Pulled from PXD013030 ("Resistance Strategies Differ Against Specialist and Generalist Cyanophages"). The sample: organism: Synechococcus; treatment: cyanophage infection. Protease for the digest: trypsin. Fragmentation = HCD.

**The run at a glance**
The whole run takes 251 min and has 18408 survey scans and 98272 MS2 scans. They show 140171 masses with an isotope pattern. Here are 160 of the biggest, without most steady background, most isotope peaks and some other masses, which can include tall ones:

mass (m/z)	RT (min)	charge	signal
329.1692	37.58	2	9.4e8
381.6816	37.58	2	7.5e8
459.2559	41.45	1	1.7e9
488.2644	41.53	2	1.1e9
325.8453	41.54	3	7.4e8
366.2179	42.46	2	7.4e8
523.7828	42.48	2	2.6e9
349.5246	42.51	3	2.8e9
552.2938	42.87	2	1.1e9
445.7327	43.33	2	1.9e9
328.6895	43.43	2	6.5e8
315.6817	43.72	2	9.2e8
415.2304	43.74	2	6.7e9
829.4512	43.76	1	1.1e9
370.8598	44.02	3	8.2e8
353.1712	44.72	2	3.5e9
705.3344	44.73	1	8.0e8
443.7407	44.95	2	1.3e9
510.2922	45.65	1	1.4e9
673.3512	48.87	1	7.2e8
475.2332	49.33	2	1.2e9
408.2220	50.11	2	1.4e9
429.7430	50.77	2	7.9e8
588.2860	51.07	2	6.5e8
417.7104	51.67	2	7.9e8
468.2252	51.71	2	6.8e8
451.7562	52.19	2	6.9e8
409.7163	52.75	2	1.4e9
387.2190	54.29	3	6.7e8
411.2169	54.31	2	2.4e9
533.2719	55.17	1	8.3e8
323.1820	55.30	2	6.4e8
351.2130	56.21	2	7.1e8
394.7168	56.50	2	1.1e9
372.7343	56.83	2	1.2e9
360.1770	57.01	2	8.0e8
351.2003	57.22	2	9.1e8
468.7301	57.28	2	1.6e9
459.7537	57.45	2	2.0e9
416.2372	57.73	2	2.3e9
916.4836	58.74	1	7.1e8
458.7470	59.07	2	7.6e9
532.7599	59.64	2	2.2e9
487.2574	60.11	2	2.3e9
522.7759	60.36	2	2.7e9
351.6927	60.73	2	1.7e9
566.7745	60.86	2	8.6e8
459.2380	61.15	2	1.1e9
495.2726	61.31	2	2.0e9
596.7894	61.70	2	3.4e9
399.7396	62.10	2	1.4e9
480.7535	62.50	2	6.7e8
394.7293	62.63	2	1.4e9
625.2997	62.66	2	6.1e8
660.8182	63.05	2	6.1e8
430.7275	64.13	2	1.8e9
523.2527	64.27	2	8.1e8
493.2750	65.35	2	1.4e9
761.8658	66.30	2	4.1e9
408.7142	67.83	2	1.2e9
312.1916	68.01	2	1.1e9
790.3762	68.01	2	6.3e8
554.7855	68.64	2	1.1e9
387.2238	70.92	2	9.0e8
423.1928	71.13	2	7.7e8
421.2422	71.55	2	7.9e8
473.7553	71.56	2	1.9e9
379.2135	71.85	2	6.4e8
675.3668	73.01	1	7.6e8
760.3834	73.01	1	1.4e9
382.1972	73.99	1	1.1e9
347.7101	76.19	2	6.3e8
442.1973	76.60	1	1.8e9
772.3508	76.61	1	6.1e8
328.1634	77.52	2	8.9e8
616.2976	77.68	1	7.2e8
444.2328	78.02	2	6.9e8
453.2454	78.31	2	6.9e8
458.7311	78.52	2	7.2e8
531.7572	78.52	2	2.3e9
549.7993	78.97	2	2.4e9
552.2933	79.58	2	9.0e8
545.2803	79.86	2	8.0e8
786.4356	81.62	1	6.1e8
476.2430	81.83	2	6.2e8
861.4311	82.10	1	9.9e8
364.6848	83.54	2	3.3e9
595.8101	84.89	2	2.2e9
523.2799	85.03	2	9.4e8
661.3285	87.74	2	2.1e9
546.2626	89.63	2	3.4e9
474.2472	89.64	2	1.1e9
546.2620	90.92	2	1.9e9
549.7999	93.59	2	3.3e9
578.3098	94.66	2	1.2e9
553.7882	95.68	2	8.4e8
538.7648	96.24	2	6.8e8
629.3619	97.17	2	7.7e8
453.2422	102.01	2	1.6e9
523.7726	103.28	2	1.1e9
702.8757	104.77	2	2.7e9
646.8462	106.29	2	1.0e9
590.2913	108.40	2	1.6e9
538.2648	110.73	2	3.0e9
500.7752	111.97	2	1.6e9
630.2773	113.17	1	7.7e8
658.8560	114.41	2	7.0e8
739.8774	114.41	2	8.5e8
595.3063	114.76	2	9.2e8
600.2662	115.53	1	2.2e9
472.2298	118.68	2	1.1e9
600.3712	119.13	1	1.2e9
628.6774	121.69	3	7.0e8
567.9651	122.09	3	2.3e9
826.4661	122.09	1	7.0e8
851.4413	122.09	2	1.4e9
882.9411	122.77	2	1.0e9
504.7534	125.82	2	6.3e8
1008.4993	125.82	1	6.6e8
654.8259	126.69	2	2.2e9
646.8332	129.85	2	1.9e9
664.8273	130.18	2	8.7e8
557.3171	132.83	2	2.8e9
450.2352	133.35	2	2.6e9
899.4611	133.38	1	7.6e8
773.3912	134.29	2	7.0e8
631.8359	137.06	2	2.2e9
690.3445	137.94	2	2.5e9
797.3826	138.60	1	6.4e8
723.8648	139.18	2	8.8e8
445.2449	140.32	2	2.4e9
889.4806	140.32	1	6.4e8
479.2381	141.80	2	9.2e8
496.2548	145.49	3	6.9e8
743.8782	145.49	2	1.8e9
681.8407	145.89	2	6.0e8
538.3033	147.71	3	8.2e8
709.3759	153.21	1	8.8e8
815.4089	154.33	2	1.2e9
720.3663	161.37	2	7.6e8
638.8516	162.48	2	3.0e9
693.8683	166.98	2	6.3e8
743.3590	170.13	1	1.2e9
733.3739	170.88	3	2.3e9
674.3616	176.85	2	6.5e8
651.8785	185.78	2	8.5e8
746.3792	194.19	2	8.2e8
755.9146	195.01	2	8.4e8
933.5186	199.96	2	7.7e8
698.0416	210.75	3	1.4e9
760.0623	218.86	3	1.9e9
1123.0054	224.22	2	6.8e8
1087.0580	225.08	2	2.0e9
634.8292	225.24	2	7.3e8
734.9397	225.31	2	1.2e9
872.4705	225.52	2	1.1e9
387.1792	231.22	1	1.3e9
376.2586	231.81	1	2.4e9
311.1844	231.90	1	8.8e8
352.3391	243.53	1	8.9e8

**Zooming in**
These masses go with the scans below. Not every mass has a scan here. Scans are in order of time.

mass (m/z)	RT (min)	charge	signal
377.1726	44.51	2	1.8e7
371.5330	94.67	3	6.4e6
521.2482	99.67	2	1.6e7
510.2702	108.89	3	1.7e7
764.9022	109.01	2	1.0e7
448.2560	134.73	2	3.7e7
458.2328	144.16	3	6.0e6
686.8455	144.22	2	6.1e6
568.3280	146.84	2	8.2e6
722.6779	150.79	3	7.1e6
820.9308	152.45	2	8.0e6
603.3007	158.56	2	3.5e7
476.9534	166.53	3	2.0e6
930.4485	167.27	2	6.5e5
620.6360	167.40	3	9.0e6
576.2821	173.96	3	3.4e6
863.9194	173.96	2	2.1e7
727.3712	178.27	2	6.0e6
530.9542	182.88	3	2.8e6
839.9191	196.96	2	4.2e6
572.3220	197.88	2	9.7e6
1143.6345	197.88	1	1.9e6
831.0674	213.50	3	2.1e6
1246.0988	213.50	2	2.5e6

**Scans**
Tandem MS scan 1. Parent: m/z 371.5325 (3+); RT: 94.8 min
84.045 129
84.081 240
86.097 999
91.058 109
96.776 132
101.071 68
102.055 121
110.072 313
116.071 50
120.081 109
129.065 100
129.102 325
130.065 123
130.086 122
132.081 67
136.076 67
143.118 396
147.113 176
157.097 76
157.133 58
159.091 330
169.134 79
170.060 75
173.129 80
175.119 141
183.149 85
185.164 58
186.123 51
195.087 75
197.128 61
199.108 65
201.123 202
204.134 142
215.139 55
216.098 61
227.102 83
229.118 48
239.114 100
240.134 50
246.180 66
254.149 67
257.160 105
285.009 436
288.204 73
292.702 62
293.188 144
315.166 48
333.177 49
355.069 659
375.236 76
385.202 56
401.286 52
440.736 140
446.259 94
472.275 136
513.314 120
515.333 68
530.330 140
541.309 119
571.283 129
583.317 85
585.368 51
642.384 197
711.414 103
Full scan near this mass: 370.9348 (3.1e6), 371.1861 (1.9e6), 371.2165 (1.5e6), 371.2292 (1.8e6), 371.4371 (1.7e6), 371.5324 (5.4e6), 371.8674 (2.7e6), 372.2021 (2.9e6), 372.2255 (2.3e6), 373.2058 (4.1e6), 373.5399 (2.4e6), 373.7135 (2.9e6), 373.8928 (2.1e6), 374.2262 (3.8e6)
Peak annotations: y1 147.113, y5 541.309, y7 711.414, b2 216.098, y1-H2O 129.102, y1-NH3 130.086, y8-NH3++ 440.736, K-NH3 immonium 84.081, L/I immonium 86.097, H immonium 110.072, W immonium 159.091
ID: TNWGIGHSLK [toss-up]; TNWGIGHSIK [toss-up]
I/L variants: identical fragment masses.

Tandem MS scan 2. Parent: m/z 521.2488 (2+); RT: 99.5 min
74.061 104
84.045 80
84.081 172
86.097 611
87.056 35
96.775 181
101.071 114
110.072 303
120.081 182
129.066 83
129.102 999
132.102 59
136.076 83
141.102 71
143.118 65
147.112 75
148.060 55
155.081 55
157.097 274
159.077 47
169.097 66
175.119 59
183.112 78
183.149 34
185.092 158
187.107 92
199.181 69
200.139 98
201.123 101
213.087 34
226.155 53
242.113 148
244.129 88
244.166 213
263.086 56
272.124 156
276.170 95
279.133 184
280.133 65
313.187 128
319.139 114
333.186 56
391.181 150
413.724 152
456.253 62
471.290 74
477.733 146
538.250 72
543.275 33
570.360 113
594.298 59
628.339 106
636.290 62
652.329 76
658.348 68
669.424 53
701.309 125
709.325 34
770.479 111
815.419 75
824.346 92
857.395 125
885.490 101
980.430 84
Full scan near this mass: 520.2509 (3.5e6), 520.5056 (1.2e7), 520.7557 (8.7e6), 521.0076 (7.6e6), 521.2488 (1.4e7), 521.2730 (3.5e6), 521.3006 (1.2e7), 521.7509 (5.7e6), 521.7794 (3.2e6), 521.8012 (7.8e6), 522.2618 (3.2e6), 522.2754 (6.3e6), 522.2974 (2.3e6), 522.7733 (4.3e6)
Peak annotations: y1 148.060, y2 263.086, y3 391.181, y4 538.250, y5 701.309, y7 857.395, y8++ 477.733, b2 185.092, b3 242.113, a2 157.097, E-H2O immonium 84.045, K-NH3 immonium 84.081, F immonium 120.081, Y immonium 136.076
ID: SPGVYFKDE [near certain]

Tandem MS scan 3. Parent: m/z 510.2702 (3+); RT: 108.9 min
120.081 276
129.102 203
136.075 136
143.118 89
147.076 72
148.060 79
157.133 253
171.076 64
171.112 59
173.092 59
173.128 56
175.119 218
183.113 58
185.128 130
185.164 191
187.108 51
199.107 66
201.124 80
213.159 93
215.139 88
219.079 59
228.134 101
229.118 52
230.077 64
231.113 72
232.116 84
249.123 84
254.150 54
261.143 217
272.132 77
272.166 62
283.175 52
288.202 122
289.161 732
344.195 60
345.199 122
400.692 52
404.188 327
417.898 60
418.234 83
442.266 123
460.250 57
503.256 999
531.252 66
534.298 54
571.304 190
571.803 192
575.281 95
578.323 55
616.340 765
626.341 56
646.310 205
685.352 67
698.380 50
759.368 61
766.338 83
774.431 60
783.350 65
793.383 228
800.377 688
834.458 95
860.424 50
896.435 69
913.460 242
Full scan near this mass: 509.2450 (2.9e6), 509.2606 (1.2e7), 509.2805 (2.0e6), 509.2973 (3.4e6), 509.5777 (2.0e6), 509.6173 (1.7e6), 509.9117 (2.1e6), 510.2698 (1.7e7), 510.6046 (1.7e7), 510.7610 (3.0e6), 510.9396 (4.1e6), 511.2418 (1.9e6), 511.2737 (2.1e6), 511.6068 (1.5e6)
Peak annotations: y1 175.119, y2 289.161, y3 404.188, y4 503.256, y5 616.340, b4 442.266, b5 571.304, b6 685.352, b7 800.377, b7++ 400.692, b8 913.460, y2-NH3 272.132, b7-NH3 783.350, b8-NH3 896.435, internal AL-CO 157.133, internal AL 185.128, internal IV-CO 185.164, internal DL-CO 201.124, internal IV 213.159, internal DL 229.118, internal ND 230.077
ID: KEALENDLIVDNR [near certain]

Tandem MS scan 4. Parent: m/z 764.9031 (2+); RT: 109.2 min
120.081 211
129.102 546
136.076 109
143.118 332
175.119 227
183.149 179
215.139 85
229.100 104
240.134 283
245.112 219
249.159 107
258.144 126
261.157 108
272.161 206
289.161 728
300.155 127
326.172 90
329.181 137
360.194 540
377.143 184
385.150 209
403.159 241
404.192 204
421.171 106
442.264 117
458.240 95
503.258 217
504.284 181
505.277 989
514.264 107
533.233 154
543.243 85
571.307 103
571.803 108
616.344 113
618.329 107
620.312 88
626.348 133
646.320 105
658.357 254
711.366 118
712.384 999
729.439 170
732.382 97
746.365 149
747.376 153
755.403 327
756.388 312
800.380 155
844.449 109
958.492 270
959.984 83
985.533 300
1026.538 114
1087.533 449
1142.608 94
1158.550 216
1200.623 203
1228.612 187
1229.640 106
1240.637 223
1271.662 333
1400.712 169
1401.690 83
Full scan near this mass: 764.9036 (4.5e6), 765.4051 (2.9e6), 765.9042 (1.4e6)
The same neutral mass as scan 3, in a different charge state and at about the same time. Recurring here: scan 3's b4, b5, b7, y1, y2, y3, y4 and y5.
Peak annotations: y1 175.119, y2 289.161, y3 404.192, y4 503.258, y5 616.344, y7 844.449, y8 958.492, y9 1087.533, y10 1200.623, y11 1271.662, y12 1400.712, b2 258.144, b3 329.181, b4 442.264, b5 571.307, b7 800.380, b9 1026.538, b11 1240.637, b2-H2O 240.134, parent-NH3++ 756.388
ID: KEALENDLIVDNR [near certain]

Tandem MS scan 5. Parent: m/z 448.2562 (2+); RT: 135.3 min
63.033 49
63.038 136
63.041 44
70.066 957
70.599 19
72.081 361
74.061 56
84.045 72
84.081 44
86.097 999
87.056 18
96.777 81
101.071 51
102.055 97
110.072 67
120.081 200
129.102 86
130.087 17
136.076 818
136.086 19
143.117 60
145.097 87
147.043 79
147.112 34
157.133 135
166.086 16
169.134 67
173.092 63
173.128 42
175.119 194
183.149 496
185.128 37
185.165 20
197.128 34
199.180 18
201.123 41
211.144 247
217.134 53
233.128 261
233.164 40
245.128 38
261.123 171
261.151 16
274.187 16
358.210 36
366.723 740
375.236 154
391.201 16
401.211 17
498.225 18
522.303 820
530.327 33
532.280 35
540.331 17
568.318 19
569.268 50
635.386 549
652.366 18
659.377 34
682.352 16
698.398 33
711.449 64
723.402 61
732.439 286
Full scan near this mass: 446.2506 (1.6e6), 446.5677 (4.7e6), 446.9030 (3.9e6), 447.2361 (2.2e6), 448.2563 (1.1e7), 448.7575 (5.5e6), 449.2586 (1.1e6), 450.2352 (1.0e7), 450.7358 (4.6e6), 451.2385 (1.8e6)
Peak annotations: y1 175.119, y2 274.187, y3 375.236, y4 522.303, y5 635.386, y6 732.439, y6++ 366.723, b2 261.123, y3-NH3 358.210, a2 233.128, internal TV-CO 173.128, internal PI-CO 183.149, internal TV 201.123, internal PI 211.144, P immonium 70.066, V immonium 72.081, T immonium 74.061, L/I immonium 86.097, F immonium 120.081, Y immonium 136.076
ID: YPIFTVR [very likely]; YPLFTVR [long shot]
I/L variants: identical fragment masses.

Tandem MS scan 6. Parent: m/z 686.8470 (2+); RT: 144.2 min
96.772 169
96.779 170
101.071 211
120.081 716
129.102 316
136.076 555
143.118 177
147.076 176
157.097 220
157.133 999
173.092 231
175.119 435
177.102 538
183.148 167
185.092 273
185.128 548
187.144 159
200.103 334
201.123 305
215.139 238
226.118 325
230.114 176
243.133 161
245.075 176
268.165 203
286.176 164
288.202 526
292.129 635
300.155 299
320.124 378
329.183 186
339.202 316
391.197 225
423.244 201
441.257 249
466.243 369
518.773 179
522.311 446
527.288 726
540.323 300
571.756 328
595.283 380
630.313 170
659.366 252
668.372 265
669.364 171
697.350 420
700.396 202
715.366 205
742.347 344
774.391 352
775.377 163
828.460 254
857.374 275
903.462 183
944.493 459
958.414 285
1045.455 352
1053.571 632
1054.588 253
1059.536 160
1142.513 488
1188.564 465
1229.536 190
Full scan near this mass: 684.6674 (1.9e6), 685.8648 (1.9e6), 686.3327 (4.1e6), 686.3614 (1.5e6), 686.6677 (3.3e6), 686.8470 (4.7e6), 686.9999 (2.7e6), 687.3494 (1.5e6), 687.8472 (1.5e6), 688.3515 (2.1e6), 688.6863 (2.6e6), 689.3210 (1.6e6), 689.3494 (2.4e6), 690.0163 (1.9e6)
Peak annotations: y1 175.119, y2 288.202, y5 659.366, y6 774.391, y8 944.493, y10 1188.564, b2 185.128, b3 300.155, a2 157.133, F immonium 120.081
ID: AIDEGLDFSHLR [near certain]

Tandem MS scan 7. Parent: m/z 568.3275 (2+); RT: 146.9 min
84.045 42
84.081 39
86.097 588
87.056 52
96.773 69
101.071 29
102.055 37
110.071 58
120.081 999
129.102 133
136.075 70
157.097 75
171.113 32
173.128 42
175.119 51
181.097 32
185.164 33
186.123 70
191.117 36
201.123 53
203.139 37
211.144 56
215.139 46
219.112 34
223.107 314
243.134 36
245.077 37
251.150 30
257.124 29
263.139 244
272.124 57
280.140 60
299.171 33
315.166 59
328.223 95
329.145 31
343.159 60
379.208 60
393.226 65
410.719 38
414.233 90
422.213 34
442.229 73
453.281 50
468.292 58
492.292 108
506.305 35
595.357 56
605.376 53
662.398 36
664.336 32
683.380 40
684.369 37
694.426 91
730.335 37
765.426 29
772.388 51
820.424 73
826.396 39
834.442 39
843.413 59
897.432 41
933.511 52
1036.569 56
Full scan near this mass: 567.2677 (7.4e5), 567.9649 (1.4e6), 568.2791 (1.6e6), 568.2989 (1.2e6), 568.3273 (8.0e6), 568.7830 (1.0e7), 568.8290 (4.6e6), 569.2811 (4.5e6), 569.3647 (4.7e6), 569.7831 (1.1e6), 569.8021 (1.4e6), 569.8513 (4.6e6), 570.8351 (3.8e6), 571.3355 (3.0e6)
Peak annotations: y2 203.139, y4 453.281, y6 595.357, y7 694.426, y11 1036.569, b2 157.097, b3 272.124, b4 329.145, b5 442.229, b9 820.424, b9++ 410.719, b10 933.511, a2 129.102, a5 414.233, internal AAH 280.140, internal GDGL 343.159, internal VAAH 379.208, internal AAHI 393.226, L/I immonium 86.097, H immonium 110.071
ID: VGDGLVAAHIIA [near certain]

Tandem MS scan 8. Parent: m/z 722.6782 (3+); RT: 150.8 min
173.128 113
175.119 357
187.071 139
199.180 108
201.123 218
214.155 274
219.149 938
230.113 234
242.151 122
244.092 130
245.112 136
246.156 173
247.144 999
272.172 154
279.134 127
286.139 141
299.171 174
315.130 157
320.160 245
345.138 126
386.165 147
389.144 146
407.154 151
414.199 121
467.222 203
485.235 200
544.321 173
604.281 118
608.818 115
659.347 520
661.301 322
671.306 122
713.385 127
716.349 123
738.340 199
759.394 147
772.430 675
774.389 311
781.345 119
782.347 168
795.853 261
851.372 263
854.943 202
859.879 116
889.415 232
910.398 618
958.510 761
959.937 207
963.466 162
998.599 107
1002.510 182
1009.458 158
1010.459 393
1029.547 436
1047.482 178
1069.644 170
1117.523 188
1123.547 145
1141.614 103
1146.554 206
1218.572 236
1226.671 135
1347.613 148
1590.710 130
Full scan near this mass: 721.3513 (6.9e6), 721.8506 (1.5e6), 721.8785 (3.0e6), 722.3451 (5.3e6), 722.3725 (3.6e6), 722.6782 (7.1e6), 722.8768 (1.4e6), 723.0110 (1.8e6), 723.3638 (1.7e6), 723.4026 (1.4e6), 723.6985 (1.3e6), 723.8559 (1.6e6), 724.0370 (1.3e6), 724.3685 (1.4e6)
Peak annotations: y1 175.119, y3 467.222, y4 604.281, y5 661.301, y6 774.389, y7 889.415, y9 1117.523, y10 1218.572, y11 1347.613, y13++ 738.340, y14 1590.710, y14++ 795.853, b2 247.144, y15-H2O++ 851.372, a2 219.149, internal DGA 244.092, internal DLG 286.139
ID: VFVTEDGAETDLDLGHYER [very likely]

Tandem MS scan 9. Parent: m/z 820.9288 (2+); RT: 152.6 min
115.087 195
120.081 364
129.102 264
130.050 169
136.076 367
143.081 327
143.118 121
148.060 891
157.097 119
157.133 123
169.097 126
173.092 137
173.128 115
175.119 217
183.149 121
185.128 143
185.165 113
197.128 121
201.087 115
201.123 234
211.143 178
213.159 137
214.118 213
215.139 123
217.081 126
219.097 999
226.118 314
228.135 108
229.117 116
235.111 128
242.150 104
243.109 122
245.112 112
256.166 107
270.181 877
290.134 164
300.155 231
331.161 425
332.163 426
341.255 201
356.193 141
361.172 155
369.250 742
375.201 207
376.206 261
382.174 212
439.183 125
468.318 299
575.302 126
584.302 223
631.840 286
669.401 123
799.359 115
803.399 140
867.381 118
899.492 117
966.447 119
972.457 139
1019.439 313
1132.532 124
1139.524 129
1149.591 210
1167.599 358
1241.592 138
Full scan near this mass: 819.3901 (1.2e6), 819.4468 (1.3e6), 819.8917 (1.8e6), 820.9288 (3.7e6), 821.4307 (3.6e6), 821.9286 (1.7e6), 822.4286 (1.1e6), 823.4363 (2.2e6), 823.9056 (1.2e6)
Peak annotations: y1 148.060, y2 219.097, y3 290.134, y4 361.172, y6 575.302, y10 972.457, b3 270.181, b4 369.250, b5 468.318, b12 1167.599, y1-H2O 130.050, y2-H2O 201.087, b12-H2O 1149.591, a2 143.118, a4 341.255, internal AAA 214.118, internal IAA 256.166
ID: GIVVVNSPEGNTIAAAE [near certain]

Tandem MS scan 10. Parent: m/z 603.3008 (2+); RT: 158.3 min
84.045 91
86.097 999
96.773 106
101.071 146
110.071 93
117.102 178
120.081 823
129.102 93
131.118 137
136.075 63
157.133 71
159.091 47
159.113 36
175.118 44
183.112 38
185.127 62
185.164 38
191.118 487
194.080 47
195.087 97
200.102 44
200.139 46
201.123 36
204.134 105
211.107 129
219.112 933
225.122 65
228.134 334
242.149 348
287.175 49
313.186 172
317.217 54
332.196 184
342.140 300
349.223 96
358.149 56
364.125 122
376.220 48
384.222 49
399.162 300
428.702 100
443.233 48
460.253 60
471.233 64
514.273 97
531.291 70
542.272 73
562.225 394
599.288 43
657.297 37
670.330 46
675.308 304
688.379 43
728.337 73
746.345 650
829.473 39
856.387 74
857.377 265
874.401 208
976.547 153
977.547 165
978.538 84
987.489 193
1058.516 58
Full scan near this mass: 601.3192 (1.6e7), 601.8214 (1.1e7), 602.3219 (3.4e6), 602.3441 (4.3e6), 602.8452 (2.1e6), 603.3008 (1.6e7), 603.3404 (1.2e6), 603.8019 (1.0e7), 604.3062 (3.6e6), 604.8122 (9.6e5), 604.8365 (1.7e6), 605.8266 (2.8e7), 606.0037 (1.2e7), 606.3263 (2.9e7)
Peak annotations: y3 342.140, y4 399.162, y5 562.225, y6 675.308, y7 746.345, y8 874.401, y9 987.489, y10 1058.516, b2 219.112, b3 332.196, b4 460.253, b5 531.291, y6-H2O 657.297, y7-H2O 728.337, y8-H2O 856.387, y8-NH3 857.377, y8-H2O++ 428.702, a2 191.118, internal AL-CO 157.133, internal AL 185.127, internal GH 195.087, internal QA 200.102, internal LQ 242.149, internal ALQ 313.186, internal YGH 358.149, internal ALQA 384.222, internal LYGH 471.233, E-H2O immonium 84.045, L/I immonium 86.097, Q immonium 101.071, H immonium 110.071, F immonium 120.081, Y immonium 136.075
ID: FALQALYGHGE [near certain]

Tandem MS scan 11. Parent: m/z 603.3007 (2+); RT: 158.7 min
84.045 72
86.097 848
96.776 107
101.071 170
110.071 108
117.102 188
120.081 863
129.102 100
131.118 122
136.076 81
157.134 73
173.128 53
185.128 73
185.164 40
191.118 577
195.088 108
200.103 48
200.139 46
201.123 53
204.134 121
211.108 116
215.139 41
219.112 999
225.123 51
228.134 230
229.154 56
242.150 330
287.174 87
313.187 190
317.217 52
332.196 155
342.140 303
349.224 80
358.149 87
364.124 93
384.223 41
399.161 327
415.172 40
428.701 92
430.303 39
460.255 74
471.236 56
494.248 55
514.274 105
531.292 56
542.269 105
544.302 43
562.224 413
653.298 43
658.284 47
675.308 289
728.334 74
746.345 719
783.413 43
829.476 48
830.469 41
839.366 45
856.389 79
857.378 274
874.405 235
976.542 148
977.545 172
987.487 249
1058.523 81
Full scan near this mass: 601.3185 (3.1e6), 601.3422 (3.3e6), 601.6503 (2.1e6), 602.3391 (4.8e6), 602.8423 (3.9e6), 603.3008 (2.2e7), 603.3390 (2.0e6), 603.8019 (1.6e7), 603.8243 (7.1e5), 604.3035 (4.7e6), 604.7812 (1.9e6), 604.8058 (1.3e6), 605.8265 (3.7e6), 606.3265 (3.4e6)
The same precursor as scan 10 and at about the same time. Recurring here: that scan's b5, y3, y4, y5, y6, y7, y8 and y9.
Peak annotations: y3 342.140, y4 399.161, y5 562.224, y6 675.308, y7 746.345, y8 874.405, y9 987.487, y9++ 494.248, b2 219.112, b3 332.196, b4 460.255, b5 531.292, y7-H2O 728.334, y8-H2O 856.389, y8-NH3 857.378, y8-H2O++ 428.701, a2 191.118, internal AL-CO 157.134, internal AL 185.128, internal GH 195.088, internal QA 200.103, internal LQ 242.150, internal ALQ 313.187, internal YGH 358.149, internal ALQA 384.223, internal YGHG 415.172, internal LYGH 471.236, E-H2O immonium 84.045, L/I immonium 86.097, Q immonium 101.071, H immonium 110.071, F immonium 120.081, Y immonium 136.076
ID: FALQALYGHGE [near certain]

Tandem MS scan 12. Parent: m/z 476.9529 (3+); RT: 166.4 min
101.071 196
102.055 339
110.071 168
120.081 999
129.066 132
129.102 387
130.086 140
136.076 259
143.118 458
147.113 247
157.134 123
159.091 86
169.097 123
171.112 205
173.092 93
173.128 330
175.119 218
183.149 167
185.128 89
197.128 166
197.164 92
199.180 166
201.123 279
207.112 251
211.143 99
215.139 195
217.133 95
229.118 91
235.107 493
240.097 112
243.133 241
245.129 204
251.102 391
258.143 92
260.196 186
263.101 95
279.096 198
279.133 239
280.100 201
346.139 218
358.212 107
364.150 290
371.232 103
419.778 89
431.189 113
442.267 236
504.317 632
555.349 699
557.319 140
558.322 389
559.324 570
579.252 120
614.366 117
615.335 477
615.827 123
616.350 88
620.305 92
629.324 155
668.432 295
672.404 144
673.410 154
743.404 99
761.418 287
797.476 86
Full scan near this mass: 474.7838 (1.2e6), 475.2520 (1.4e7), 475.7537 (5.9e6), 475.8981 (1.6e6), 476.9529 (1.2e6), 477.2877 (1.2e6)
Peak annotations: y1 147.113, y2 260.196, y4 504.317, y6 761.418, b2 258.143, b3 371.232, b4 442.267, b5 555.349, b6 668.432, b7 797.476, y1-H2O 129.102, y1-NH3 130.086, y6-H2O 743.404, internal PFI 358.212, Q immonium 101.071, E immonium 102.055, F immonium 120.081
ID: KELALLEQPFIK [near certain]

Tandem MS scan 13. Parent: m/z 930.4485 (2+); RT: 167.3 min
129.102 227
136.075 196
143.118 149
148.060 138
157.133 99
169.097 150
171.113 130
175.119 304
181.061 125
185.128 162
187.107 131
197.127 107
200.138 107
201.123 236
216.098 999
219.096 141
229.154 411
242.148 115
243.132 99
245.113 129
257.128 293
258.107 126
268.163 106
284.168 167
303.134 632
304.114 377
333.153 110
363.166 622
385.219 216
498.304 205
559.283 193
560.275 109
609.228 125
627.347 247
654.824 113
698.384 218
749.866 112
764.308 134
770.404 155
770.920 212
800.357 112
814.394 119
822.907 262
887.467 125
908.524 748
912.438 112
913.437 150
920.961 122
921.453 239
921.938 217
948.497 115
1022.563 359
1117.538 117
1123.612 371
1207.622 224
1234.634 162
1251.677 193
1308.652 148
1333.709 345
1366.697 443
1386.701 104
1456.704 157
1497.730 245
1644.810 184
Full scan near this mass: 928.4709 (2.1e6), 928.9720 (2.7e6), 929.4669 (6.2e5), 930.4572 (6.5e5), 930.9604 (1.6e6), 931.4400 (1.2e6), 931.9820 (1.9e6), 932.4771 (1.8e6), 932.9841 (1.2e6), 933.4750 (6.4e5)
Peak annotations: y2 284.168, y3 385.219, y4 498.304, y5 627.347, y6 698.384, y8 908.524, y9 1022.563, y10 1123.612, y11 1251.677, y12 1366.697, y13 1497.730, y14 1644.810, y14++ 822.907, b2 216.098, b3 363.166, b5 609.228, y1-H2O 129.102, y11-NH3 1234.634, y14-NH3++ 814.394, parent-H2O++ 921.453, parent-NH3++ 921.938, internal LA-CO 157.133, internal LA 185.128, internal EL 243.132
ID: SQFMDQTNPLAELTHK [near certain]

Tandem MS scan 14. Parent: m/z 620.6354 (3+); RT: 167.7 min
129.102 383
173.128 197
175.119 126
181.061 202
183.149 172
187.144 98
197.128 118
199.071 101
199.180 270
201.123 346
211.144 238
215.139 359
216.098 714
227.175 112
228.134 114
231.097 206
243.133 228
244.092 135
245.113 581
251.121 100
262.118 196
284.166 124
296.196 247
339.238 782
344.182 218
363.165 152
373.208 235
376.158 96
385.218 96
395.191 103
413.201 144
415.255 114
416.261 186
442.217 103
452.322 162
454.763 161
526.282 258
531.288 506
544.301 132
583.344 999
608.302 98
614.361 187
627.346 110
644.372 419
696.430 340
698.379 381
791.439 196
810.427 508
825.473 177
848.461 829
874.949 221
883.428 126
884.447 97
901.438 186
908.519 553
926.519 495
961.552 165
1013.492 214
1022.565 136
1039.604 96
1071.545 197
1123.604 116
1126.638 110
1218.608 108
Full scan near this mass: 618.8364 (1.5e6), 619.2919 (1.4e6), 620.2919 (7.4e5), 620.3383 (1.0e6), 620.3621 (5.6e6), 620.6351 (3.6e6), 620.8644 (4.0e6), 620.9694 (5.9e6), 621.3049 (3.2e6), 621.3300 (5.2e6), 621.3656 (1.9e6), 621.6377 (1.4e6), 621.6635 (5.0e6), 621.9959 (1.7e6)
Same neutral mass as scan 13, in a different charge state and at about the same time. Recurring here: that scan's b2, b3, y3, y5, y6, y8, y9 and y10.
Peak annotations: y3 385.218, y5 627.346, y6 698.379, y8 908.519, y8++ 454.763, y9 1022.565, y10 1123.604, b2 216.098, b3 363.165, y1-H2O 129.102, b2-NH3 199.071
ID: SQFMDQTNPLAELTHK [near certain]

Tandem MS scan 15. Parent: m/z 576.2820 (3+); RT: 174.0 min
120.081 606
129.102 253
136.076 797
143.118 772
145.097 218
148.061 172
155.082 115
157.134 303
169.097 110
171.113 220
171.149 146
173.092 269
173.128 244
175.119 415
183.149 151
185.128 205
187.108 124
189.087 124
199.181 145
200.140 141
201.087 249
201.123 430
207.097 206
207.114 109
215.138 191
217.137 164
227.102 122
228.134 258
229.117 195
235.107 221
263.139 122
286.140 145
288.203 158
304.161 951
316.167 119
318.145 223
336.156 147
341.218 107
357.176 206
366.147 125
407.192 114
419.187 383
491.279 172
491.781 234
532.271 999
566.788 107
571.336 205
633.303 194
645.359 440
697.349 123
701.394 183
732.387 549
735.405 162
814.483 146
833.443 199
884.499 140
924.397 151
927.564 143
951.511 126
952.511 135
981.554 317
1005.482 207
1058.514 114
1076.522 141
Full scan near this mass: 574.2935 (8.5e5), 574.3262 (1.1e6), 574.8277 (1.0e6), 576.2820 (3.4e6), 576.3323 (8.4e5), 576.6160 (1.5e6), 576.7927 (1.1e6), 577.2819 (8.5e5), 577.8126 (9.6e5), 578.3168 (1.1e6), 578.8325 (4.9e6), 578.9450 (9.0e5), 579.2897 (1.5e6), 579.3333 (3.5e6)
Peak annotations: y1 175.119, y2 304.161, y3 419.187, y4 532.271, y5 645.359, y6 732.387, y7 833.443, y9 1005.482, y10 1076.522, b2 173.092, b3 336.156, b4 407.192, y10-H2O 1058.514, b2-H2O 155.082, b3-H2O 318.145, b6-H2O 633.303, a2 145.097, internal LA-CO 157.134, internal SI-CO 173.128, internal LA 185.128, internal TS 189.087, internal SI 201.123, internal YA-CO 207.114, internal LD 229.117, internal YA 235.107, internal AML 316.167, internal LAGD 357.176, internal YAM 366.147, Y immonium 136.076
ID: ATYAMLAGDTSILDER [near certain]

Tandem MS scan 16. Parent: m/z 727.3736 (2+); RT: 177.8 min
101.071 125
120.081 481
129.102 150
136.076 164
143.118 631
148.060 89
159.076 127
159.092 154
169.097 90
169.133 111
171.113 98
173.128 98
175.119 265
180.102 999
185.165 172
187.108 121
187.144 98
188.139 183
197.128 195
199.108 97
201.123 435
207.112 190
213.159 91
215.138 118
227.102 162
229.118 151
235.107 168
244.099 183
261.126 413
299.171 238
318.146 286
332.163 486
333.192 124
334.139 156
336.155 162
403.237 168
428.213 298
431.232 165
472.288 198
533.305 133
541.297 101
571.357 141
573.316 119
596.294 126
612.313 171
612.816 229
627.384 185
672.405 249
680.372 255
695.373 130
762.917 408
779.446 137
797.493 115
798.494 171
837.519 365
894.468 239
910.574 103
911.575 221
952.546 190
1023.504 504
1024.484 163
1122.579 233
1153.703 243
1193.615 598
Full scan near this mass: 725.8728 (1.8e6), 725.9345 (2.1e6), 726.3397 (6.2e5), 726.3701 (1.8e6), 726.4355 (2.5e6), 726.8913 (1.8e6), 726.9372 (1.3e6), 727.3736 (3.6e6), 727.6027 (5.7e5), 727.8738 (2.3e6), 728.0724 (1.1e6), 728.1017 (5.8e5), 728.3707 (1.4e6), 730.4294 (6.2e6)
Peak annotations: y1 175.119, y3 333.192, y5 533.305, y6 680.372, y7 779.446, y8 894.468, y9 1023.504, y10 1122.579, y11 1193.615, b2 261.126, b3 332.163, b4 431.232, b2-CH4SO 197.128, a4 403.237, parent-CH4SO++ 695.373, internal M[+15.9949]AV 318.146, F immonium 120.081
ID: LM[+15.9949]AVEDVFSITGR [near certain]

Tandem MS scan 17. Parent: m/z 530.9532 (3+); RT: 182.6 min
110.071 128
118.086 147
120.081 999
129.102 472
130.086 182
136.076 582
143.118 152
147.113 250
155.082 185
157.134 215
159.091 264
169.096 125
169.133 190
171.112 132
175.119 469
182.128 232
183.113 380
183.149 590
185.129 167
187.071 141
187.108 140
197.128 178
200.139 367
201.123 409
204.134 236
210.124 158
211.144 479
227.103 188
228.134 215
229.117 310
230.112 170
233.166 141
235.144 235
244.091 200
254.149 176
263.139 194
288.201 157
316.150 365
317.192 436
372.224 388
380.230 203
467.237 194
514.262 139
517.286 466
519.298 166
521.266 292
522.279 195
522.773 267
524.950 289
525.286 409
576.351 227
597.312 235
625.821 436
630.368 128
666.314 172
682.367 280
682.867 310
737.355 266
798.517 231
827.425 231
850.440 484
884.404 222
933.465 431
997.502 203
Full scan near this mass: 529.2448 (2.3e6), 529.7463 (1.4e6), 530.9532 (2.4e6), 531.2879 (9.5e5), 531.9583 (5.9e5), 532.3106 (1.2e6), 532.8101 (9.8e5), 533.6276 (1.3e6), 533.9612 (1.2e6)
Peak annotations: y1 147.113, y2 204.134, y4 372.224, y5 519.298, y8 884.404, y9 997.502, y11++ 597.312, y12++ 625.821, y13++ 682.367, b2 228.134, y1-H2O 129.102, y1-NH3 130.086, y2-NH3 187.108, b2-H2O 210.124, b4-H2O 380.230, b6-H2O 576.351, a2 200.139, parent-H2O+++ 524.950, internal GPV 254.149, F immonium 120.081, parent-H2O+++ isotope 525.286, y13++ isotope 682.867
ID: QVIGPVLDVEFPAGK and a sodium ion in place of a proton (+21.982 Da), position not fixed by the fragments [very likely]

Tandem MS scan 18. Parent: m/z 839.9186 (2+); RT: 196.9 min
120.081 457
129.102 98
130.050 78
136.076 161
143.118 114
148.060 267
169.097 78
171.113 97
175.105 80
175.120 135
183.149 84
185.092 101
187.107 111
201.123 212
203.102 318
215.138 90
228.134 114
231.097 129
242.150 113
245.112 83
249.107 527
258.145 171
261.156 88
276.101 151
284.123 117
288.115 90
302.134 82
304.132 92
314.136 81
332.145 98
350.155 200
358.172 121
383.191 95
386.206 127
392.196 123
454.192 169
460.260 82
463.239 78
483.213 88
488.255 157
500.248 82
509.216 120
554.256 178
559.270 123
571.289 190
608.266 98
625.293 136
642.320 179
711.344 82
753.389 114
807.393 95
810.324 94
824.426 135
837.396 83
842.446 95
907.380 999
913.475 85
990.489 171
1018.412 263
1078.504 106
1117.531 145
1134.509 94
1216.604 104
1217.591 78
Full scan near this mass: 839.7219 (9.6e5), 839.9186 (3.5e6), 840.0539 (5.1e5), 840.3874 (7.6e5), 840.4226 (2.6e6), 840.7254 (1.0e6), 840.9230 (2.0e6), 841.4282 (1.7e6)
Peak annotations: y1 148.060, y2 249.107, y3 350.155, y4 463.239, y8 837.396, b3 258.145, b4 386.206, b5 500.248, b6 571.289, b7 642.320, b9 842.446, b10 913.475, b12 1117.531, b13 1216.604, y1-H2O 130.050, y2-H2O 231.097, y3-H2O 332.145, b5-NH3 483.213, b6-NH3 554.256, b7-NH3 625.293, b8-H2O 711.344, b9-H2O 824.426, internal IAG 242.150, internal AGM[+15.9949] 276.101, internal GM[+15.9949]V 304.132
ID: SGLQNAASIAGM[+15.9949]VLTTE [near certain]

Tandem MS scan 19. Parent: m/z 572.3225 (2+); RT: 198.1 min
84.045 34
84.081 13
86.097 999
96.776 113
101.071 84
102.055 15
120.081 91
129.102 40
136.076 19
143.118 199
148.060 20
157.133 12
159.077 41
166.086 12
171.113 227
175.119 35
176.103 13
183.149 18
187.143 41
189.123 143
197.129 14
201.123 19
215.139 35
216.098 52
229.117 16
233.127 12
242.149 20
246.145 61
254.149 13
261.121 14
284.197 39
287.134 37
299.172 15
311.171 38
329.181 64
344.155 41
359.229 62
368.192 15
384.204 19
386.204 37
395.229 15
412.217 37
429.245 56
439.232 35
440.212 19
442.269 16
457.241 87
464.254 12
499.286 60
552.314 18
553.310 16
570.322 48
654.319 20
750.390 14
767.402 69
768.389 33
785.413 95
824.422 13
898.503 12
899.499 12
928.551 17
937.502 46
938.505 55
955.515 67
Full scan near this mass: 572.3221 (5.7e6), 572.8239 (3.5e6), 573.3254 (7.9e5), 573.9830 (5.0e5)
Peak annotations: y2 189.123, y3 246.145, y4 359.229, b2 159.077, b3 287.134, b4 344.155, b5 457.241, b6 570.322, b8 785.413, b9 898.503, b10 955.515, y2-H2O 171.113, b5-H2O 439.232, b5-NH3 440.212, b6-H2O 552.314, b8-H2O 767.402, b8-NH3 768.389, b10-H2O 937.502, b10-NH3 938.505, a5 429.245, internal LS 201.123, internal SQ 216.098, internal QI 242.149, internal GIL 284.197, internal QGI 299.172, internal LSQ-H2O 311.171, internal LSQ 329.181, internal SQIG 386.204, internal ILSQ 442.269, Q-NH3 immonium 84.045, L/I immonium 86.097, Q immonium 101.071, b9 isotope 899.499
ID: TGQGILSQIGLG [near certain]

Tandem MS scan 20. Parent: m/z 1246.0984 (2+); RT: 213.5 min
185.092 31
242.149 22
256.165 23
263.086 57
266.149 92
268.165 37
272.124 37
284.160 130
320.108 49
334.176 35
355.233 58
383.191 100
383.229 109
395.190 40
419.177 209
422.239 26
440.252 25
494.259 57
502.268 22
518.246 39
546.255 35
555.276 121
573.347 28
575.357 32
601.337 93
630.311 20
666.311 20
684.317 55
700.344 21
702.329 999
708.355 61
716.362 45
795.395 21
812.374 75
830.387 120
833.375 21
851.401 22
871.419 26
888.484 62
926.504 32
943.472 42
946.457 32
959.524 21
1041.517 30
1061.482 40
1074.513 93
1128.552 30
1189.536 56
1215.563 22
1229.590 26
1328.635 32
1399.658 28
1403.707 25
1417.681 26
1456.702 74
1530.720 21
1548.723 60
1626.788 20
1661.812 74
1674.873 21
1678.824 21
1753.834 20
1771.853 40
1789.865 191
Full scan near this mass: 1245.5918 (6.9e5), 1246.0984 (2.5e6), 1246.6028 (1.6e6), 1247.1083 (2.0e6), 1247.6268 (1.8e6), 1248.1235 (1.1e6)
Peak annotations: y2 263.086, y3 320.108, y4 419.177, y5 518.246, y7 702.329, y8 830.387, y9 943.472, y10 1074.513, b3 334.176, b5 502.268, b6 601.337, b7 716.362, b9 926.504, b10 1041.517, b11 1128.552, b12 1229.590, b14 1417.681, b15 1548.723, b16 1661.812, b17 1789.865, y7-H2O 684.317, y8-H2O 812.374, b8-H2O 795.395, b14-H2O 1399.658, b15-H2O 1530.720, b17-H2O 1771.853, internal P[+15.9949]A 185.092, internal LQ 242.149, internal VVG 256.165, internal PAV 268.165, internal VGD 272.124, internal P[+15.9949]AV 284.160, internal PAVD 383.191, internal P[+15.9949]AVV 383.229, internal P[+15.9949]AVVG 440.252, internal P[+15.9949]AVVGD 555.276
ID: GIYPAVDPLDSTSTMLQP[+15.9949]AVVGDE [near certain]

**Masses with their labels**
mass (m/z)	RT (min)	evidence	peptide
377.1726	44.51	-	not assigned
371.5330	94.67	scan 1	TNWGIGHSLK (I or L uncertain)
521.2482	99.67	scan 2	SPGVYFKDE
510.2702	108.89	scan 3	KEALENDLIVDNR
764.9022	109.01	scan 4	KEALENDLIVDNR
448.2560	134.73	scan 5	YPIFTVR
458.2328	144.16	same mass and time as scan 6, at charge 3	AIDEGLDFSHLR
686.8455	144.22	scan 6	AIDEGLDFSHLR
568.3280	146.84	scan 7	VGDGLVAAHIIA
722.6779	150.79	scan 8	VFVTEDGAETDLDLGHYER
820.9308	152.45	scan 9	GIVVVNSPEGNTIAAAE
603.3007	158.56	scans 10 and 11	FALQALYGHGE
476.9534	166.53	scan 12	KELALLEQPFIK
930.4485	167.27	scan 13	SQFMDQTNPLAELTHK
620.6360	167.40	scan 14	SQFMDQTNPLAELTHK
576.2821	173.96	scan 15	ATYAMLAGDTSILDER
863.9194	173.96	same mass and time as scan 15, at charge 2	ATYAMLAGDTSILDER
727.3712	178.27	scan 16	LM[+15.9949]AVEDVFSITGR
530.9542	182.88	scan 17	QVIGPVLDVEFPAGK plus a sodium ion in place of a proton (+21.982 Da), site not determined
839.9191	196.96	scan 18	SGLQNAASIAGM[+15.9949]VLTTE
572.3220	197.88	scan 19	TGQGILSQIGLG
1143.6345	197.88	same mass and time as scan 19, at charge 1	TGQGILSQIGLG
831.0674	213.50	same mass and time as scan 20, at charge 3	GIYPAVDPLDSTSTMLQP[+15.9949]AVVGDE
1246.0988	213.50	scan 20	GIYPAVDPLDSTSTMLQP[+15.9949]AVVGDE